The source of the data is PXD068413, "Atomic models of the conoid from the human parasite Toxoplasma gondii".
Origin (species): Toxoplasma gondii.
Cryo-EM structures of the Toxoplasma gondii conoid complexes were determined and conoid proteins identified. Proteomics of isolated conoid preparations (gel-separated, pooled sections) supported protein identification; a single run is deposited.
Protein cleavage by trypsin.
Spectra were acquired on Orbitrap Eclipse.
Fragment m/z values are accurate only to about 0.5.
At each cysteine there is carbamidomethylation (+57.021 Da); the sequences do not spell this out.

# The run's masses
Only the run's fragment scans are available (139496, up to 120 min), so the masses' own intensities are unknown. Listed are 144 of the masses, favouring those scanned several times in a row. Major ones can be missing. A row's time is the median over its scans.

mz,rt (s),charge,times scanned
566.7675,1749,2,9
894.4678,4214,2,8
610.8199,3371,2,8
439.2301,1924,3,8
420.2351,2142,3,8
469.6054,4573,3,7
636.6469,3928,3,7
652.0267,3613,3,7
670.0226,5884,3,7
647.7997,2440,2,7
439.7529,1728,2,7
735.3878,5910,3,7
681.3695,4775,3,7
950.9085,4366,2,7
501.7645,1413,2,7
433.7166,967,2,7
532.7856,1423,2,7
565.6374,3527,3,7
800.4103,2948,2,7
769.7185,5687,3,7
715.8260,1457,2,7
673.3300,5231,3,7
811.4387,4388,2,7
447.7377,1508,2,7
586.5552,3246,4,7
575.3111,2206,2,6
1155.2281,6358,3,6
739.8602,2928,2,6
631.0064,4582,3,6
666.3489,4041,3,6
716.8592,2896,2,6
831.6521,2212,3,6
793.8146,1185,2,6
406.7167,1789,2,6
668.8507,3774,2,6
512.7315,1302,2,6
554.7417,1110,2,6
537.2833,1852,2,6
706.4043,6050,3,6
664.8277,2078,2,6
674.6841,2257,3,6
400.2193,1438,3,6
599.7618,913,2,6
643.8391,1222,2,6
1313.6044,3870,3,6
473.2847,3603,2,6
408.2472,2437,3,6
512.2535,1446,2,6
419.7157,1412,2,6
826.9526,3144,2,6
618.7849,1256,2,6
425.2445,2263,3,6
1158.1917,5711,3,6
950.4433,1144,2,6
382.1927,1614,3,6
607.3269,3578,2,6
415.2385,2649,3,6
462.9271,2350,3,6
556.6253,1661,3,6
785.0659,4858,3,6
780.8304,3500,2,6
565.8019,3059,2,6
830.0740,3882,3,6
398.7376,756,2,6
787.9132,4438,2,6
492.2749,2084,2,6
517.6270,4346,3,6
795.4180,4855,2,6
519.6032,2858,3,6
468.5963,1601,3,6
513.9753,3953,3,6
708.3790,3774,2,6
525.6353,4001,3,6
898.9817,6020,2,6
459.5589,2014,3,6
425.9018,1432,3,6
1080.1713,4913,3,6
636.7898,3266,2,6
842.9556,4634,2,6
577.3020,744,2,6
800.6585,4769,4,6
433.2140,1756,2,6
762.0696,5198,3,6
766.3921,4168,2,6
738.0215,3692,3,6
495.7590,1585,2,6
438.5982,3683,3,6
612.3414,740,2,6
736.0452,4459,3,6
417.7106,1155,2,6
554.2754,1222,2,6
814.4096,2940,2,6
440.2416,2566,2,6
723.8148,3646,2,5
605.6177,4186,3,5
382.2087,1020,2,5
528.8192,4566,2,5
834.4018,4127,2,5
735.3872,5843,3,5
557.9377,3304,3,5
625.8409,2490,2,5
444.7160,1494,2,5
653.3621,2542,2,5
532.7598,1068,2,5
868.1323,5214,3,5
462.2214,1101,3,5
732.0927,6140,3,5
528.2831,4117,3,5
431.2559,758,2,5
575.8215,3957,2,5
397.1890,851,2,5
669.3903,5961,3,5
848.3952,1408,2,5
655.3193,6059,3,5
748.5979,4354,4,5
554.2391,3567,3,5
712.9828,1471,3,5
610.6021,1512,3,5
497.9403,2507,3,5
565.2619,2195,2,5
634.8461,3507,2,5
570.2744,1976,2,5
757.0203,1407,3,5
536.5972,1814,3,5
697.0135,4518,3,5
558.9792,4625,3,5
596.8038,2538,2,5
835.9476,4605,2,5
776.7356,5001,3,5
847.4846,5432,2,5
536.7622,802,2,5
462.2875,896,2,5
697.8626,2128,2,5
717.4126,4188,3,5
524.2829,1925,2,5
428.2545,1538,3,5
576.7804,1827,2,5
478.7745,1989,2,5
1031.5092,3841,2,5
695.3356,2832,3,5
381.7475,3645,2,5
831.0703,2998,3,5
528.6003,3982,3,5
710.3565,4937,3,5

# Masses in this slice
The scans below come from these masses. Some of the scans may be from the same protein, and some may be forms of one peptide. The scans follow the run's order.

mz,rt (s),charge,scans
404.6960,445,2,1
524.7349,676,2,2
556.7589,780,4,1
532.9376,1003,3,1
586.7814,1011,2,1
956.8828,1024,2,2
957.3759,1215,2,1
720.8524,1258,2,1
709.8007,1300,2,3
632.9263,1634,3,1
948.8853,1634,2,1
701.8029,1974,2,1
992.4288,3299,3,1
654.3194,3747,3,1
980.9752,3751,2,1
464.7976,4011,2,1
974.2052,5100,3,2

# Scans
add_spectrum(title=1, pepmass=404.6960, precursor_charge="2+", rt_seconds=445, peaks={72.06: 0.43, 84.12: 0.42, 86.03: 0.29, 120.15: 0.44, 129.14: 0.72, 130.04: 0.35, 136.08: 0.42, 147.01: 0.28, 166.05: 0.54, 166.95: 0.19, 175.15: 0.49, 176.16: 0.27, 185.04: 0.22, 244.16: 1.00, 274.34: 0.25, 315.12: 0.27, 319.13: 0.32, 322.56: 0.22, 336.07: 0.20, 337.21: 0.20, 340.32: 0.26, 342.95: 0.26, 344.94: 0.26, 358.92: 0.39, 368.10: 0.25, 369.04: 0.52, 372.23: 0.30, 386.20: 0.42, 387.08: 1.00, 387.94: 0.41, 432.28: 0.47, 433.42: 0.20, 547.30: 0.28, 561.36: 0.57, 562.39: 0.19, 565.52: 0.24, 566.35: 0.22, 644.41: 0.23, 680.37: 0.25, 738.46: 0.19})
Peak annotations: 147.01: y1 +K, 315.12: y3 +AP, 680.37: y6 +DYS, 369.04: y7²⁺ +G, 129.14: b2 +AG, 244.16: y2 or b3, 547.30: b6-H2O or y5-H2O, 565.52: y5 or b6, 136.08: immonium Y
Assignment: AGDYSAPK (high, 99%)
Source protein: Microneme protein MIC17A (TGRH88_083320, A0A7J6K611)

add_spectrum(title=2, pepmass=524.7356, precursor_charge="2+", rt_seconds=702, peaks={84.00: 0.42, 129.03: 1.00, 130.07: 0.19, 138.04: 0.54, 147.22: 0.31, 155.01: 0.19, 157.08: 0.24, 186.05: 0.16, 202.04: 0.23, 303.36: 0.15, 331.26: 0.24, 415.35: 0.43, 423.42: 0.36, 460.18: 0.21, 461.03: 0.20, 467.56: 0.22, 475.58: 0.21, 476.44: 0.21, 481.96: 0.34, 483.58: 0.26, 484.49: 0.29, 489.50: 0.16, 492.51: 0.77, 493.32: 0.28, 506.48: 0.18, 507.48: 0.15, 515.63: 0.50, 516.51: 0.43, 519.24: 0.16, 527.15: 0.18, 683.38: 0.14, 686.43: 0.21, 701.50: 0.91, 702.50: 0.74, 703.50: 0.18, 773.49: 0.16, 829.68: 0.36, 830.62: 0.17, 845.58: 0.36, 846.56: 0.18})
Peak annotations: 147.22: y1 +K, 331.26: b3 +QMA, 773.49: b7, 129.03: y1-H2O, 303.36: a3, 460.18: b4 or y4, 515.63: prec-H2O²⁺
Assignment: QMAEESPEK (very low, 30%); else something unlisted (medium, 70%)
Source protein: Uncharacterized protein (TGME49_232680, A0A125YGE8), if the peptide is right

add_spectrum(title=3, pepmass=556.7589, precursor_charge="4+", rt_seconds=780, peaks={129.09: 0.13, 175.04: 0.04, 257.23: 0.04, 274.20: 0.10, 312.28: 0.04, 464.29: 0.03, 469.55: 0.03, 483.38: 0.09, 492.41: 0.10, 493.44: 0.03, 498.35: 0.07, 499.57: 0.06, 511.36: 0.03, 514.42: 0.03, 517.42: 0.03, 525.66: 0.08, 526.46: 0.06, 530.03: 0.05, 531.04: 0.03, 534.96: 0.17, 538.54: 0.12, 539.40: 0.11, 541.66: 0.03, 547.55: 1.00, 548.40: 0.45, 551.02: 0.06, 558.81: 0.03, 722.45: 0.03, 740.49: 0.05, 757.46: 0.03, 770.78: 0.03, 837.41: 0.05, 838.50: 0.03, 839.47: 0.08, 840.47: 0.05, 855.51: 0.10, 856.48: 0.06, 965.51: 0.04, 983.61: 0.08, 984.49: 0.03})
Peak annotations: none
Assignment: none found

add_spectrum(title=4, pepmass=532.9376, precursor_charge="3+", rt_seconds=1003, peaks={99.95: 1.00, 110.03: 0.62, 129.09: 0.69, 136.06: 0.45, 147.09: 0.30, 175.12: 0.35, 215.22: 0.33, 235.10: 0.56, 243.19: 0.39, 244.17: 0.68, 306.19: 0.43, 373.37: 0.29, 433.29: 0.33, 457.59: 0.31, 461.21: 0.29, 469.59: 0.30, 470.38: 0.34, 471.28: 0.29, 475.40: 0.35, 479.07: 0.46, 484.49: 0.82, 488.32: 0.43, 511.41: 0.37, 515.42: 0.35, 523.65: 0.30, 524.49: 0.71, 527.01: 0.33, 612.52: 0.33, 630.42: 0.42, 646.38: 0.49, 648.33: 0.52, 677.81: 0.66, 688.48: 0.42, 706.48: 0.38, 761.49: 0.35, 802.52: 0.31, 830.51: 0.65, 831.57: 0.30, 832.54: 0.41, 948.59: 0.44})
Peak annotations: 147.09: y1 +K, 244.17: y2 +P, 373.37: y3 +E, 830.51: b8, 677.81: b13²⁺, 129.09: a1 or y1-H2O, 484.49: y9²⁺ or b9²⁺, 630.42: y6 or b6, 527.01: prec-H2O³⁺, 110.03: immonium H, 831.57: b8 13C
Assignment: READASLSHVTGEPK (low, 40%); else something unlisted (low, 60%)
Source protein: Uncharacterized protein (TGME49_231460, S8EZW8), if the peptide is right

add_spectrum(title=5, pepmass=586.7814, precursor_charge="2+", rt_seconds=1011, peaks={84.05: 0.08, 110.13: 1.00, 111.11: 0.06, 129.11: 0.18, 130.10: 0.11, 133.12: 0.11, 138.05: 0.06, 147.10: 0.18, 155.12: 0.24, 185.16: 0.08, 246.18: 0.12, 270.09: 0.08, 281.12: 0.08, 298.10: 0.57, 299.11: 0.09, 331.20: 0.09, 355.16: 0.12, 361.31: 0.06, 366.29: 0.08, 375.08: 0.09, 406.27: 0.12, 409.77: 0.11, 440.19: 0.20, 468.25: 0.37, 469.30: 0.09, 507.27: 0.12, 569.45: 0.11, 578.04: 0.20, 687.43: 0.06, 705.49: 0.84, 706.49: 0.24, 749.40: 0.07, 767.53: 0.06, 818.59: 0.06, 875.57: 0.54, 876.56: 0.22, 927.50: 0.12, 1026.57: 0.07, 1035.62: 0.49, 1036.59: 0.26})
Peak annotations: 147.10: y1 +K, 246.18: y2 +V, 406.27: y3 +C, 507.27: y4 +T, 705.49: y6 +PT, 818.59: y7 +L, 409.77: y7²⁺, 875.57: y8 +G, 1035.62: y9 +C, 298.10: b2 +HC, 355.16: b3 +G, 468.25: b4 +L, 767.53: b7 +PTT, 927.50: b8 +C, 1026.57: b9 +V, 129.11: y1-H2O, 687.43: y6-H2O, 281.12: b2-NH3, 749.40: b7-H2O, 270.09: a2, 440.19: a4, 578.04: prec-H2O²⁺, 469.30: b4 13C, 706.49: y6 13C, 876.56: y8 13C, 1036.59: y9 13C
Assignment: HCGLPTTCVK (high, 99%)
Source protein: Microneme protein MIC17A (TGRH88_083320, A0A7J6K611)

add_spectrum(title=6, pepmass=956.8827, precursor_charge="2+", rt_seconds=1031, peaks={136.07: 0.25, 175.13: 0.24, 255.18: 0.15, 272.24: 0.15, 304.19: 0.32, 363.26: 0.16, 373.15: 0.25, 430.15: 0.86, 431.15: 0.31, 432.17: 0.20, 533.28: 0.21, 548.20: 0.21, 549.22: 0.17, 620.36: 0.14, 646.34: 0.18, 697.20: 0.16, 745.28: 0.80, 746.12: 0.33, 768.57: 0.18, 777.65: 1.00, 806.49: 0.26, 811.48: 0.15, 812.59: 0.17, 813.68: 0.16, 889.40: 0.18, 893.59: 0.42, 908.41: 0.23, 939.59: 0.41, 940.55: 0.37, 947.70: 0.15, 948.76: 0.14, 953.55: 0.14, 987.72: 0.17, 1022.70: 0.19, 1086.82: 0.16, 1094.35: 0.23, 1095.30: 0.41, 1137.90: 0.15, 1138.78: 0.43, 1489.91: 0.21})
Peak annotations: 175.13: y1 +R, 304.19: y2 +E, 533.28: y4 +ND, 646.34: y5 +L, 806.49: y6 +C, 953.55: y7 +M[Oxidation], 255.18: b3-H2O, 947.70: prec-H2O²⁺
Assignment: ANSAAECQQM[Oxidation]CLNDER (fairly high, 90%)
Source protein: Microneme protein MIC17A (TGRH88_083320, A0A7J6K611)

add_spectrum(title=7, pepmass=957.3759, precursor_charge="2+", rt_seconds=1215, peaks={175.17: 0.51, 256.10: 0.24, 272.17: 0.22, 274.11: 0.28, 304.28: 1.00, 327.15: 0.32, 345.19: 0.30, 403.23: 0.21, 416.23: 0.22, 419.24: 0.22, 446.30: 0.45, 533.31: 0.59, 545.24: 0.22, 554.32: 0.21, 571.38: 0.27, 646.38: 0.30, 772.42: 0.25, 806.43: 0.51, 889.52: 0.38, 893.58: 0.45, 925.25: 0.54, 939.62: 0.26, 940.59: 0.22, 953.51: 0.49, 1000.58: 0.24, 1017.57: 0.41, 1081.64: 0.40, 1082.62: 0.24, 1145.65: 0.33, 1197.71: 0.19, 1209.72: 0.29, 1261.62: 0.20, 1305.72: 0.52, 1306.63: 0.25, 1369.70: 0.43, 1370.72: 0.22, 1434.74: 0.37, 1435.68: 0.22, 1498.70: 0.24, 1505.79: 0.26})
Compared with scan 6, the neutral mass is about 0.99 Da heavier. Shared peaks include scan 6's y1, y2, y4, y5, y6 and y7.
Peak annotations: 175.17: y1 +R, 304.28: y2 +E, 419.24: y3 +D, 533.31: y4 +N, 646.38: y5 +L, 806.43: y6 +C, 953.51: y7 +M[Oxidation], 1081.64: y8 +Q, 1209.72: y9 +Q, 1369.70: y10 +C, 1498.70: y11 +E, 274.11: b3 +AN[Deamidated]S, 345.19: b4 +A, 416.23: b5 +A, 545.24: b6 +E, 256.10: b3-H2O, 327.15: b4-H2O, 1082.62: y8 13C, 1370.72: y10 13C
Assignment: AN[Deamidated]SAAECQQM[Oxidation]CLNDER (high, 98%)
Source protein: Microneme protein MIC17A (TGRH88_083320, A0A7J6K611)

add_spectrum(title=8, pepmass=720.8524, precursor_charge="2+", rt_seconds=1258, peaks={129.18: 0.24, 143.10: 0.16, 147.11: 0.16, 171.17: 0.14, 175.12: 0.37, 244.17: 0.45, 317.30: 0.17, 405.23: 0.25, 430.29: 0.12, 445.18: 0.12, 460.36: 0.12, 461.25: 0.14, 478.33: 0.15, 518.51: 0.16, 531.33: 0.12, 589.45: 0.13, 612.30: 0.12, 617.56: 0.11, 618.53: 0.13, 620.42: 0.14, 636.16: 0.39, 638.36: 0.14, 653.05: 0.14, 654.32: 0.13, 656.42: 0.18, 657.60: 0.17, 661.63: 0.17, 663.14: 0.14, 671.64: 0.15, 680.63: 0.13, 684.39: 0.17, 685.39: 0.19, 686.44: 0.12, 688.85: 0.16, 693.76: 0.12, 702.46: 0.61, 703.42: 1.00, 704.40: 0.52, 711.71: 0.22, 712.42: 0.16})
Peak annotations: 147.11: y1 +K, 244.17: y2 +P, 430.29: y4 +GE, 531.33: y5 +T, 129.18: y1-H2O, 656.42: y13²⁺ or b7-H2O, 711.71: prec-H2O²⁺
Assignment: EADASLSHVTGEPK (fairly high, 90%)
Source protein: Uncharacterized protein (TGME49_231460, S8EZW8)

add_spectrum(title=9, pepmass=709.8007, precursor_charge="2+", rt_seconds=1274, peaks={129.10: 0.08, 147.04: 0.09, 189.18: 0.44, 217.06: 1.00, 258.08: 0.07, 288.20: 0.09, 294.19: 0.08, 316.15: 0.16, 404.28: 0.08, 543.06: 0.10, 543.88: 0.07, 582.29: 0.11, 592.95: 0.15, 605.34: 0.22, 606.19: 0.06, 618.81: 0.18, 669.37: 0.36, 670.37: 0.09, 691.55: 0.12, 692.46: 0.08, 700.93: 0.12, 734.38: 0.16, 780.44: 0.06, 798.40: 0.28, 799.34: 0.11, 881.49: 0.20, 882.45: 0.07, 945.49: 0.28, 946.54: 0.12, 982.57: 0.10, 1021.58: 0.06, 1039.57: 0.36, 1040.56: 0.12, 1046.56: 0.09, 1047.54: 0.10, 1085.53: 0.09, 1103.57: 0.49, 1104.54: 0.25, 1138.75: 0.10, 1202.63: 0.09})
Peak annotations: 294.19: y2 +M[Oxidation]K, 582.29: y4 +CQ, 669.37: y5 +S, 798.40: y6 +E, 945.49: y7 +F, 1046.56: y8 +T, 1103.57: y9 +G, 1202.63: y10 +V, 217.06: b2 +SE, 316.15: b3 +V, 129.10: y1-H2O, 404.28: y3-H2O, 780.44: y6-H2O, 1085.53: y9-H2O, 592.95: y10-H2O²⁺, 189.18: a2, 288.20: a3, 700.93: prec-H2O²⁺, 670.37: y5 13C, 799.34: y6 13C, 946.54: y7 13C, 1104.54: y9 13C
Assignment: SEVGTFESCQM[Oxidation]K (high, 99%)
Source protein: Microneme protein MIC17A (TGRH88_083320, A0A7J6K611)

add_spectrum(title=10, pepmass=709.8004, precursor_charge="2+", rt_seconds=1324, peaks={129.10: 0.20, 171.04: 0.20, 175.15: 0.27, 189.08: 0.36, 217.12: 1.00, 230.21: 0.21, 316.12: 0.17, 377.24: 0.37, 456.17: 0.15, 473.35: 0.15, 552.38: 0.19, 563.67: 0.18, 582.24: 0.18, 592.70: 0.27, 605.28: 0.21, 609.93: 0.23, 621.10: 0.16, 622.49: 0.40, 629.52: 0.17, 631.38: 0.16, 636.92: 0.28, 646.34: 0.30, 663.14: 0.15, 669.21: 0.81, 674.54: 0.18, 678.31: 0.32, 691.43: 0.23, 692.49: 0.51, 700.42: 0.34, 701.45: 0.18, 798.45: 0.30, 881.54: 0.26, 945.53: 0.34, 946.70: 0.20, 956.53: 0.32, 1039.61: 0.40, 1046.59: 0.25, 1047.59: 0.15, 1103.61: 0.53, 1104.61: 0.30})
Same precursor as scan 9. The peaks in common include scan 9's b2, y4, y5, y6, y7, y8 and y9.
Peak annotations: 582.24: y4, 669.21: y5 +S, 798.45: y6 +E, 945.53: y7 +F, 473.35: y7²⁺, 1046.59: y8 +T, 1103.61: y9 +G, 552.38: y9²⁺, 217.12: b2 +SE, 189.08: a2, 700.42: prec-H2O²⁺, 946.70: y7 13C, 1047.59: y8 13C, 1104.61: y9 13C
Assignment: SEVGTFESCQM[Oxidation]K (high, 99%)
Source protein: Microneme protein MIC17A (TGRH88_083320, A0A7J6K611)

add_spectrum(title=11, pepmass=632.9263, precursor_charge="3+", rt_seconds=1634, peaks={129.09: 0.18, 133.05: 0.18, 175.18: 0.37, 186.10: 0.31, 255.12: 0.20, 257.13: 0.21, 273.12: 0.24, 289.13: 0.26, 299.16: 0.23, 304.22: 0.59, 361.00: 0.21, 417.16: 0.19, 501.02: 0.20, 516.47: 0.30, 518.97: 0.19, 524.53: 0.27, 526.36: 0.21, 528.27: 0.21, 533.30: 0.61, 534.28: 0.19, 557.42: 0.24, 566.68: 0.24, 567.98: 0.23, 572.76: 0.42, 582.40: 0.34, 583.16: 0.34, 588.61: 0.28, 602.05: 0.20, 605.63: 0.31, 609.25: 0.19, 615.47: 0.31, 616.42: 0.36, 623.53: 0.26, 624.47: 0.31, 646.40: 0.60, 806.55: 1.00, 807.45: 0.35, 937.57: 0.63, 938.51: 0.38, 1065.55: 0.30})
Relative to scan 6, this peptide measures about 15.99 Da lighter. Shared peaks include scan 6's y1, y2, y4, y5 and y6. Moved by the same mass: that scan's y7 to 937.57.
Peak annotations: 175.18: y1 +R, 304.22: y2 +E, 533.30: y4 +ND, 646.40: y5 +L, 806.55: y6 +C, 937.57: y7 +M, 1065.55: y8 +Q, 186.10: b2 +AN, 273.12: b3 +S, 417.16: b8²⁺, 524.53: y8-H2O²⁺, 255.12: b3-H2O, 526.36: b6-H2O, 534.28: y4 13C, 807.45: y6 13C, 938.51: y7 13C
Assignment: ANSAAECQQMCLNDER (high, 99%)
Source protein: Microneme protein MIC17A (TGRH88_083320, A0A7J6K611)

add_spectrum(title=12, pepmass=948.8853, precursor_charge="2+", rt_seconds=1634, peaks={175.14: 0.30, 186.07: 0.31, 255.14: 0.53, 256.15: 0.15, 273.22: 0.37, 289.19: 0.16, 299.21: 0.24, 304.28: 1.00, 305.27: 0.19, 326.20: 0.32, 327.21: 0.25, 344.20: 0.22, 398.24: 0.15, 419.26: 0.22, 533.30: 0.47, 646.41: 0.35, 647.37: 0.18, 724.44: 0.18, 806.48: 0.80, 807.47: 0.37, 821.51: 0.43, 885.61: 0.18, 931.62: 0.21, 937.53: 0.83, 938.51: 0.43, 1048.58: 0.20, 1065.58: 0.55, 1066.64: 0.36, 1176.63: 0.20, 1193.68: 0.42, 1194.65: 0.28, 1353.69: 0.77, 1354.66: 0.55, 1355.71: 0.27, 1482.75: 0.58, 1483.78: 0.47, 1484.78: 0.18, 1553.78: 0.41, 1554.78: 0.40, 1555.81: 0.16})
The same neutral mass as scan 11, at another charge and at about the same time. The peaks in common include that scan's b3, y1, y2, y4, y5, y6, y7 and y8.
Peak annotations: 175.14: y1 +R, 304.28: y2 +E, 419.26: y3 +D, 533.30: y4 +N, 646.41: y5 +L, 806.48: y6 +C, 937.53: y7 +M, 1065.58: y8 +Q, 1193.68: y9 +Q, 1353.69: y10 +C, 1482.75: y11 +E, 1553.78: y12 +A, 186.07: b2 +AN, 273.22: b3 +S, 344.20: b4 +A, 1048.58: y8-NH3, 1176.63: y9-NH3, 255.14: b3-H2O, 326.20: b4-H2O, 398.24: b5-NH3, 647.37: y5 13C, 807.47: y6 13C, 938.51: y7 13C, 1066.64: y8 13C, 1194.65: y9 13C, 1354.66: y10 13C, 1483.78: y11 13C, 1554.78: y12 13C
Assignment: ANSAAECQQMCLNDER (high, 99%)
Source protein: Microneme protein MIC17A (TGRH88_083320, A0A7J6K611)

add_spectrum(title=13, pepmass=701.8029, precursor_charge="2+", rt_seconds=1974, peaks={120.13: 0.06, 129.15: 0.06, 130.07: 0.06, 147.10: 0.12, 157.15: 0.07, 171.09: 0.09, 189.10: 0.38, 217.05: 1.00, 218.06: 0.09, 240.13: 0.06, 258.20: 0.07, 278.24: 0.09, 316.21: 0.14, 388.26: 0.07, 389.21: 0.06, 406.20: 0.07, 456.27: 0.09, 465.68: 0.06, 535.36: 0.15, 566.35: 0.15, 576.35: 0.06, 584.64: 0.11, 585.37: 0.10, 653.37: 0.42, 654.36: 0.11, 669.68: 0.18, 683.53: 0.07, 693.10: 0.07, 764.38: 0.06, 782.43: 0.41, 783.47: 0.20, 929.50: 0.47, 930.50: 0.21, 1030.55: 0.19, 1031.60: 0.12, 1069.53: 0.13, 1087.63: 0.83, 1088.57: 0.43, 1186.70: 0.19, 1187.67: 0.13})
Against scan 10, this peptide measures about 15.99 Da lighter. Recurring here: scan 10's b2. Shifted by that mass: scan 10's y4 to 566.35, y5 to 653.37, y6 to 782.43, y7 to 929.50, y8 to 1030.55.
Peak annotations: 147.10: y1 +K, 278.24: y2 +M, 406.20: y3 +Q, 566.35: y4 +C, 653.37: y5 +S, 782.43: y6 +E, 929.50: y7 +F, 1030.55: y8 +T, 1087.63: y9 +G, 1186.70: y10 +V, 217.05: b2 +SE, 316.21: b3 +V, 129.15: y1-H2O, 130.07: y1-NH3, 388.26: y3-H2O, 764.38: y6-H2O, 1069.53: y9-H2O, 535.36: y9-H2O²⁺, 456.27: b5-H2O, 189.10: a2, 693.10: prec-H2O²⁺, 120.13: immonium F, 654.36: y5 13C, 783.47: y6 13C, 930.50: y7 13C, 1031.60: y8 13C, 1088.57: y9 13C, 1187.67: y10 13C
Assignment: SEVGTFESCQMK (high, 99%)
Source protein: Microneme protein MIC17A (TGRH88_083320, A0A7J6K611)

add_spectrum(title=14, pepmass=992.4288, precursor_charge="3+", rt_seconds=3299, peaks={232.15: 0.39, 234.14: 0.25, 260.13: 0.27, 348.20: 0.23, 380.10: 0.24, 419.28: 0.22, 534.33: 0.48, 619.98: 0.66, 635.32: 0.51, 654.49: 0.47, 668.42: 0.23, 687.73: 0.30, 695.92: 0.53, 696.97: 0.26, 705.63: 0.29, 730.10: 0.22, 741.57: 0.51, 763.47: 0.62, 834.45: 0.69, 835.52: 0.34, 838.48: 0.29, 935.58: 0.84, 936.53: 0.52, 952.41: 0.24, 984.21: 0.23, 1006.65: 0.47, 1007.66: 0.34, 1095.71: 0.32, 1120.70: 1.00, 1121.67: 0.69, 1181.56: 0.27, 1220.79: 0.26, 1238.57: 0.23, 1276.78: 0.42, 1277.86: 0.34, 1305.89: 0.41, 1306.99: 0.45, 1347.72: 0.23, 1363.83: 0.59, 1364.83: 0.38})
Peak annotations: 234.14: y2 +SK, 348.20: y3 +N, 419.28: y4 +A, 534.33: y5 +D, 635.32: y6 +T, 763.47: y7 +Q, 834.45: y8 +A, 935.58: y9 +T, 1006.65: y10 +A, 1120.70: y11 +N, 1276.78: y13 +GV, 1363.83: y14 +S, 260.13: b2 +CV, 838.48: b6, 952.41: b7 +N, 1181.56: b9 +ND, 1238.57: b10 +G, 619.98: b10²⁺, 730.10: y15-H2O²⁺, 1305.89: b24-H2O²⁺, 232.15: a2, 835.52: y8 13C, 936.53: y9 13C, 1007.66: y10 13C, 1121.67: y11 13C, 1277.86: y13 13C, 1364.83: y14 13C
Assignment: CVFM[Oxidation]HFNNDGCTLSGVNATAQTDANSK (high, 99%)
Source protein: Microneme protein MIC17A (TGRH88_083320, A0A7J6K611)

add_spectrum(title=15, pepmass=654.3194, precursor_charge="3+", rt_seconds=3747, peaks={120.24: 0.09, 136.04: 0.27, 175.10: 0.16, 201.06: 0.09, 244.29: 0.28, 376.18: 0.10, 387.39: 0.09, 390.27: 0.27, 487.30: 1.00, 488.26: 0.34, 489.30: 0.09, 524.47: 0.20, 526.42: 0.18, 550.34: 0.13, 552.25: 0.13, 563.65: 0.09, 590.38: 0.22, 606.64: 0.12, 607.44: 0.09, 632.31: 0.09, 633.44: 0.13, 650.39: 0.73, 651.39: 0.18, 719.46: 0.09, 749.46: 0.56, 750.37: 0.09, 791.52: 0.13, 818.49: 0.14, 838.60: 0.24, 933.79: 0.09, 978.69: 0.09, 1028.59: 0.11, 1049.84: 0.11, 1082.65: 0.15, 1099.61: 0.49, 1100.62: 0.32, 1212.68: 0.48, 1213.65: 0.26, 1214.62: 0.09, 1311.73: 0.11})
Peak annotations: 175.10: y1 +R, 390.27: y4 +GAS, 487.30: y5 +P, 650.39: y6 +Y, 749.46: y7 +V, 933.79: y9 +AL, 552.25: b5, 1028.59: b9, 1099.61: b10 +A, 550.34: b10²⁺, 1212.68: b11 +L, 606.64: b11²⁺, 1311.73: b12 +V, 633.44: y6-NH3, 201.06: a2, 244.29: y5²⁺ or y2-H2O, 632.31: y6-H2O or b6-NH3, 136.04: immonium Y, 488.26: y5 13C, 651.39: y6 13C, 750.37: y7 13C, 1100.62: b10 13C, 1213.65: b11 13C
Assignment: DLEGHPEYSALVYPGASR (fairly high, 90%)
Source protein: Uncharacterized protein (TGME49_231460, S8EZW8)

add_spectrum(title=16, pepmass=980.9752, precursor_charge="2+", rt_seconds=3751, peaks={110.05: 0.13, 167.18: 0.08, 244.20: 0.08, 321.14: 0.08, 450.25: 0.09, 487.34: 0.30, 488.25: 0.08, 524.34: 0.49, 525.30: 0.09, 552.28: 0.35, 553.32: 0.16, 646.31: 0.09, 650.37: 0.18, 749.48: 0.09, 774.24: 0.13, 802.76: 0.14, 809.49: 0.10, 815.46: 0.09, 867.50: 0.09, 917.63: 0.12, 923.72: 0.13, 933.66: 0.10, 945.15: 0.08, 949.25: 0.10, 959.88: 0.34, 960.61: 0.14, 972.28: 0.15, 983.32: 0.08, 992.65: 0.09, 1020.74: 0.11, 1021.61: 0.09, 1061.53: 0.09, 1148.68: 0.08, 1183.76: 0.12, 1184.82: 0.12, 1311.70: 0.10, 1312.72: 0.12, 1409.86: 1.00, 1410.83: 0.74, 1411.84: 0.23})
The same neutral mass as scan 15, at another charge and at about the same time. Recurring here: that scan's b5, b12, y5, y6, y7 and y9.
Peak annotations: 487.34: y5, 650.37: y6 +Y, 749.48: y7 +V, 933.66: y9 +AL, 1020.74: y10 +S, 1183.76: y11 +Y, 1312.72: y12 +E, 1409.86: y13 +P, 774.24: y14²⁺ +H, 802.76: y15²⁺ +G, 923.72: y17²⁺ +LE, 552.28: b5, 1311.70: b12, 244.20: y2-H2O, 524.34: a5, 972.28: prec-H2O²⁺, 110.05: immonium H, 488.25: y5 13C, 553.32: b5 13C, 1021.61: y10 13C, 1410.83: y13 13C
Assignment: DLEGHPEYSALVYPGASR (high, 99%)
Source protein: Uncharacterized protein (TGME49_231460, S8EZW8)

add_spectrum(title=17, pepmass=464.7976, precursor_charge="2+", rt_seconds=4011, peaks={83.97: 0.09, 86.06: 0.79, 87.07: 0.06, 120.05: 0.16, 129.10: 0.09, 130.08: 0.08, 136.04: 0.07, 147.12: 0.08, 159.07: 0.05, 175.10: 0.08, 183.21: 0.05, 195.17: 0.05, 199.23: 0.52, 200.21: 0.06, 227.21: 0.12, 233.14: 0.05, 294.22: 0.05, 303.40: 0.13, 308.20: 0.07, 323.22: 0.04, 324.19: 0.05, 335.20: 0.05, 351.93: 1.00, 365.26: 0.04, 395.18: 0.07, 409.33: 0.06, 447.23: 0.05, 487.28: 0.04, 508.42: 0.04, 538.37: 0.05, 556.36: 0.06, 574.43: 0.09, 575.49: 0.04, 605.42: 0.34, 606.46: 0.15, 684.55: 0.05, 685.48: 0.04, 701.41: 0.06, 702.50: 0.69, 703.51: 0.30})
Peak annotations: 147.12: y1 +K, 294.22: y2 +F, 395.18: y3 +T, 508.42: y4 +I, 605.42: y5 +P, 303.40: y5²⁺, 702.50: y6 +P, 351.93: y6²⁺, 227.21: b2 +LL, 324.19: b3 +P, 129.10: y1-H2O, 199.23: a2, 120.05: immonium F, 606.46: y5 13C, 703.51: y6 13C
Assignment: LLPPITFK (high, 99%)
Source protein: Uncharacterized protein (TGME49_231460, S8EZW8)

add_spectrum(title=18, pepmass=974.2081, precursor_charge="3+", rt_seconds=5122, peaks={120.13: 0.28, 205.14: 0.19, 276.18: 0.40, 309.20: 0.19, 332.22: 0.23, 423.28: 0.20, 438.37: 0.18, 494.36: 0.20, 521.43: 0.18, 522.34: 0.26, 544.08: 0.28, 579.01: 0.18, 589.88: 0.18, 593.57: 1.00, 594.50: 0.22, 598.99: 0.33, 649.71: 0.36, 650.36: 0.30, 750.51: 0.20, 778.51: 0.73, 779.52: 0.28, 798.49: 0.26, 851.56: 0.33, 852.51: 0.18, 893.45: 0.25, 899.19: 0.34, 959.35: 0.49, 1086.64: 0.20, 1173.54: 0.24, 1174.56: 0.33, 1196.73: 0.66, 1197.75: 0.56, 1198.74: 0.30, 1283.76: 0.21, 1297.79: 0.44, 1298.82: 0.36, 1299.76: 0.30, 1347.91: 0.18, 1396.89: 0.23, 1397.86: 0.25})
Peak annotations: 309.20: y6²⁺, 851.56: y8 +PH, 1196.73: y11 +PFT, 598.99: y11²⁺, 1297.79: y12 +T, 649.71: y12²⁺, 1396.89: y13 +V, 959.35: y18²⁺, 1347.91: y26²⁺, 899.19: y26³⁺, 120.13: immonium F, 852.51: y8 13C, 1197.75: y11 13C, 1298.82: y12 13C, 1397.86: y13 13C
Assignment: LLPPSQSAPLPPNVLVTPFTPHSGQGLR (fairly high, 90%)
Source protein: Uncharacterized protein (TGME49_231460, S8EZW8)

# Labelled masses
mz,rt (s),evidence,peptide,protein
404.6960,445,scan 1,AGDYSAPK,Microneme protein MIC17A (A0A7J6K611)
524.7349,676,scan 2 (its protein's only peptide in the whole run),QMAEESPEK (only a guess),"Uncharacterized protein (A0A125YGE8), if the peptide is right (rests on one peptide)"
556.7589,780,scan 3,unlabelled,-
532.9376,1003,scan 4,READASLSHVTGEPK (only a guess),"Uncharacterized protein (S8EZW8), if the peptide is right"
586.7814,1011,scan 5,HCGLPTTCVK,Microneme protein MIC17A (A0A7J6K611)
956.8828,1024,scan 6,ANSAAECQQM[Oxidation]CLNDER,Microneme protein MIC17A (A0A7J6K611)
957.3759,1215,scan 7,AN[Deamidated]SAAECQQM[Oxidation]CLNDER,Microneme protein MIC17A (A0A7J6K611)
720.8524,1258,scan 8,EADASLSHVTGEPK,Uncharacterized protein (S8EZW8)
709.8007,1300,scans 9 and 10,SEVGTFESCQM[Oxidation]K,Microneme protein MIC17A (A0A7J6K611)
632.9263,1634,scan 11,ANSAAECQQMCLNDER,Microneme protein MIC17A (A0A7J6K611)
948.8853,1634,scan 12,ANSAAECQQMCLNDER,Microneme protein MIC17A (A0A7J6K611)
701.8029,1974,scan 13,SEVGTFESCQMK,Microneme protein MIC17A (A0A7J6K611)
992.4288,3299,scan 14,CVFM[Oxidation]HFNNDGCTLSGVNATAQTDANSK,Microneme protein MIC17A (A0A7J6K611)
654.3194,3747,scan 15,DLEGHPEYSALVYPGASR,Uncharacterized protein (S8EZW8)
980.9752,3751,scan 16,DLEGHPEYSALVYPGASR,Uncharacterized protein (S8EZW8)
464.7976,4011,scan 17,LLPPITFK,Uncharacterized protein (S8EZW8)
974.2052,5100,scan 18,LLPPSQSAPLPPNVLVTPFTPHSGQGLR,Uncharacterized protein (S8EZW8)

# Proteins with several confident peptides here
- Scans 1, 5, 6, 7, 9, 10, 11, 12, 13 and 14: 5 peptides of Microneme protein MIC17A (TGRH88_083320, A0A7J6K611). These scans cover residues 224-239, 268-285, 301-312 and 319-345 of its 351 residues.
- Scans 8, 15, 16, 17 and 18: 4 peptides of Uncharacterized protein (TGME49_231460, S8EZW8). These scans cover residues 309-322, 388-395, 411-438 and 511-528 of its 704 residues. Scan 4 may belong here too.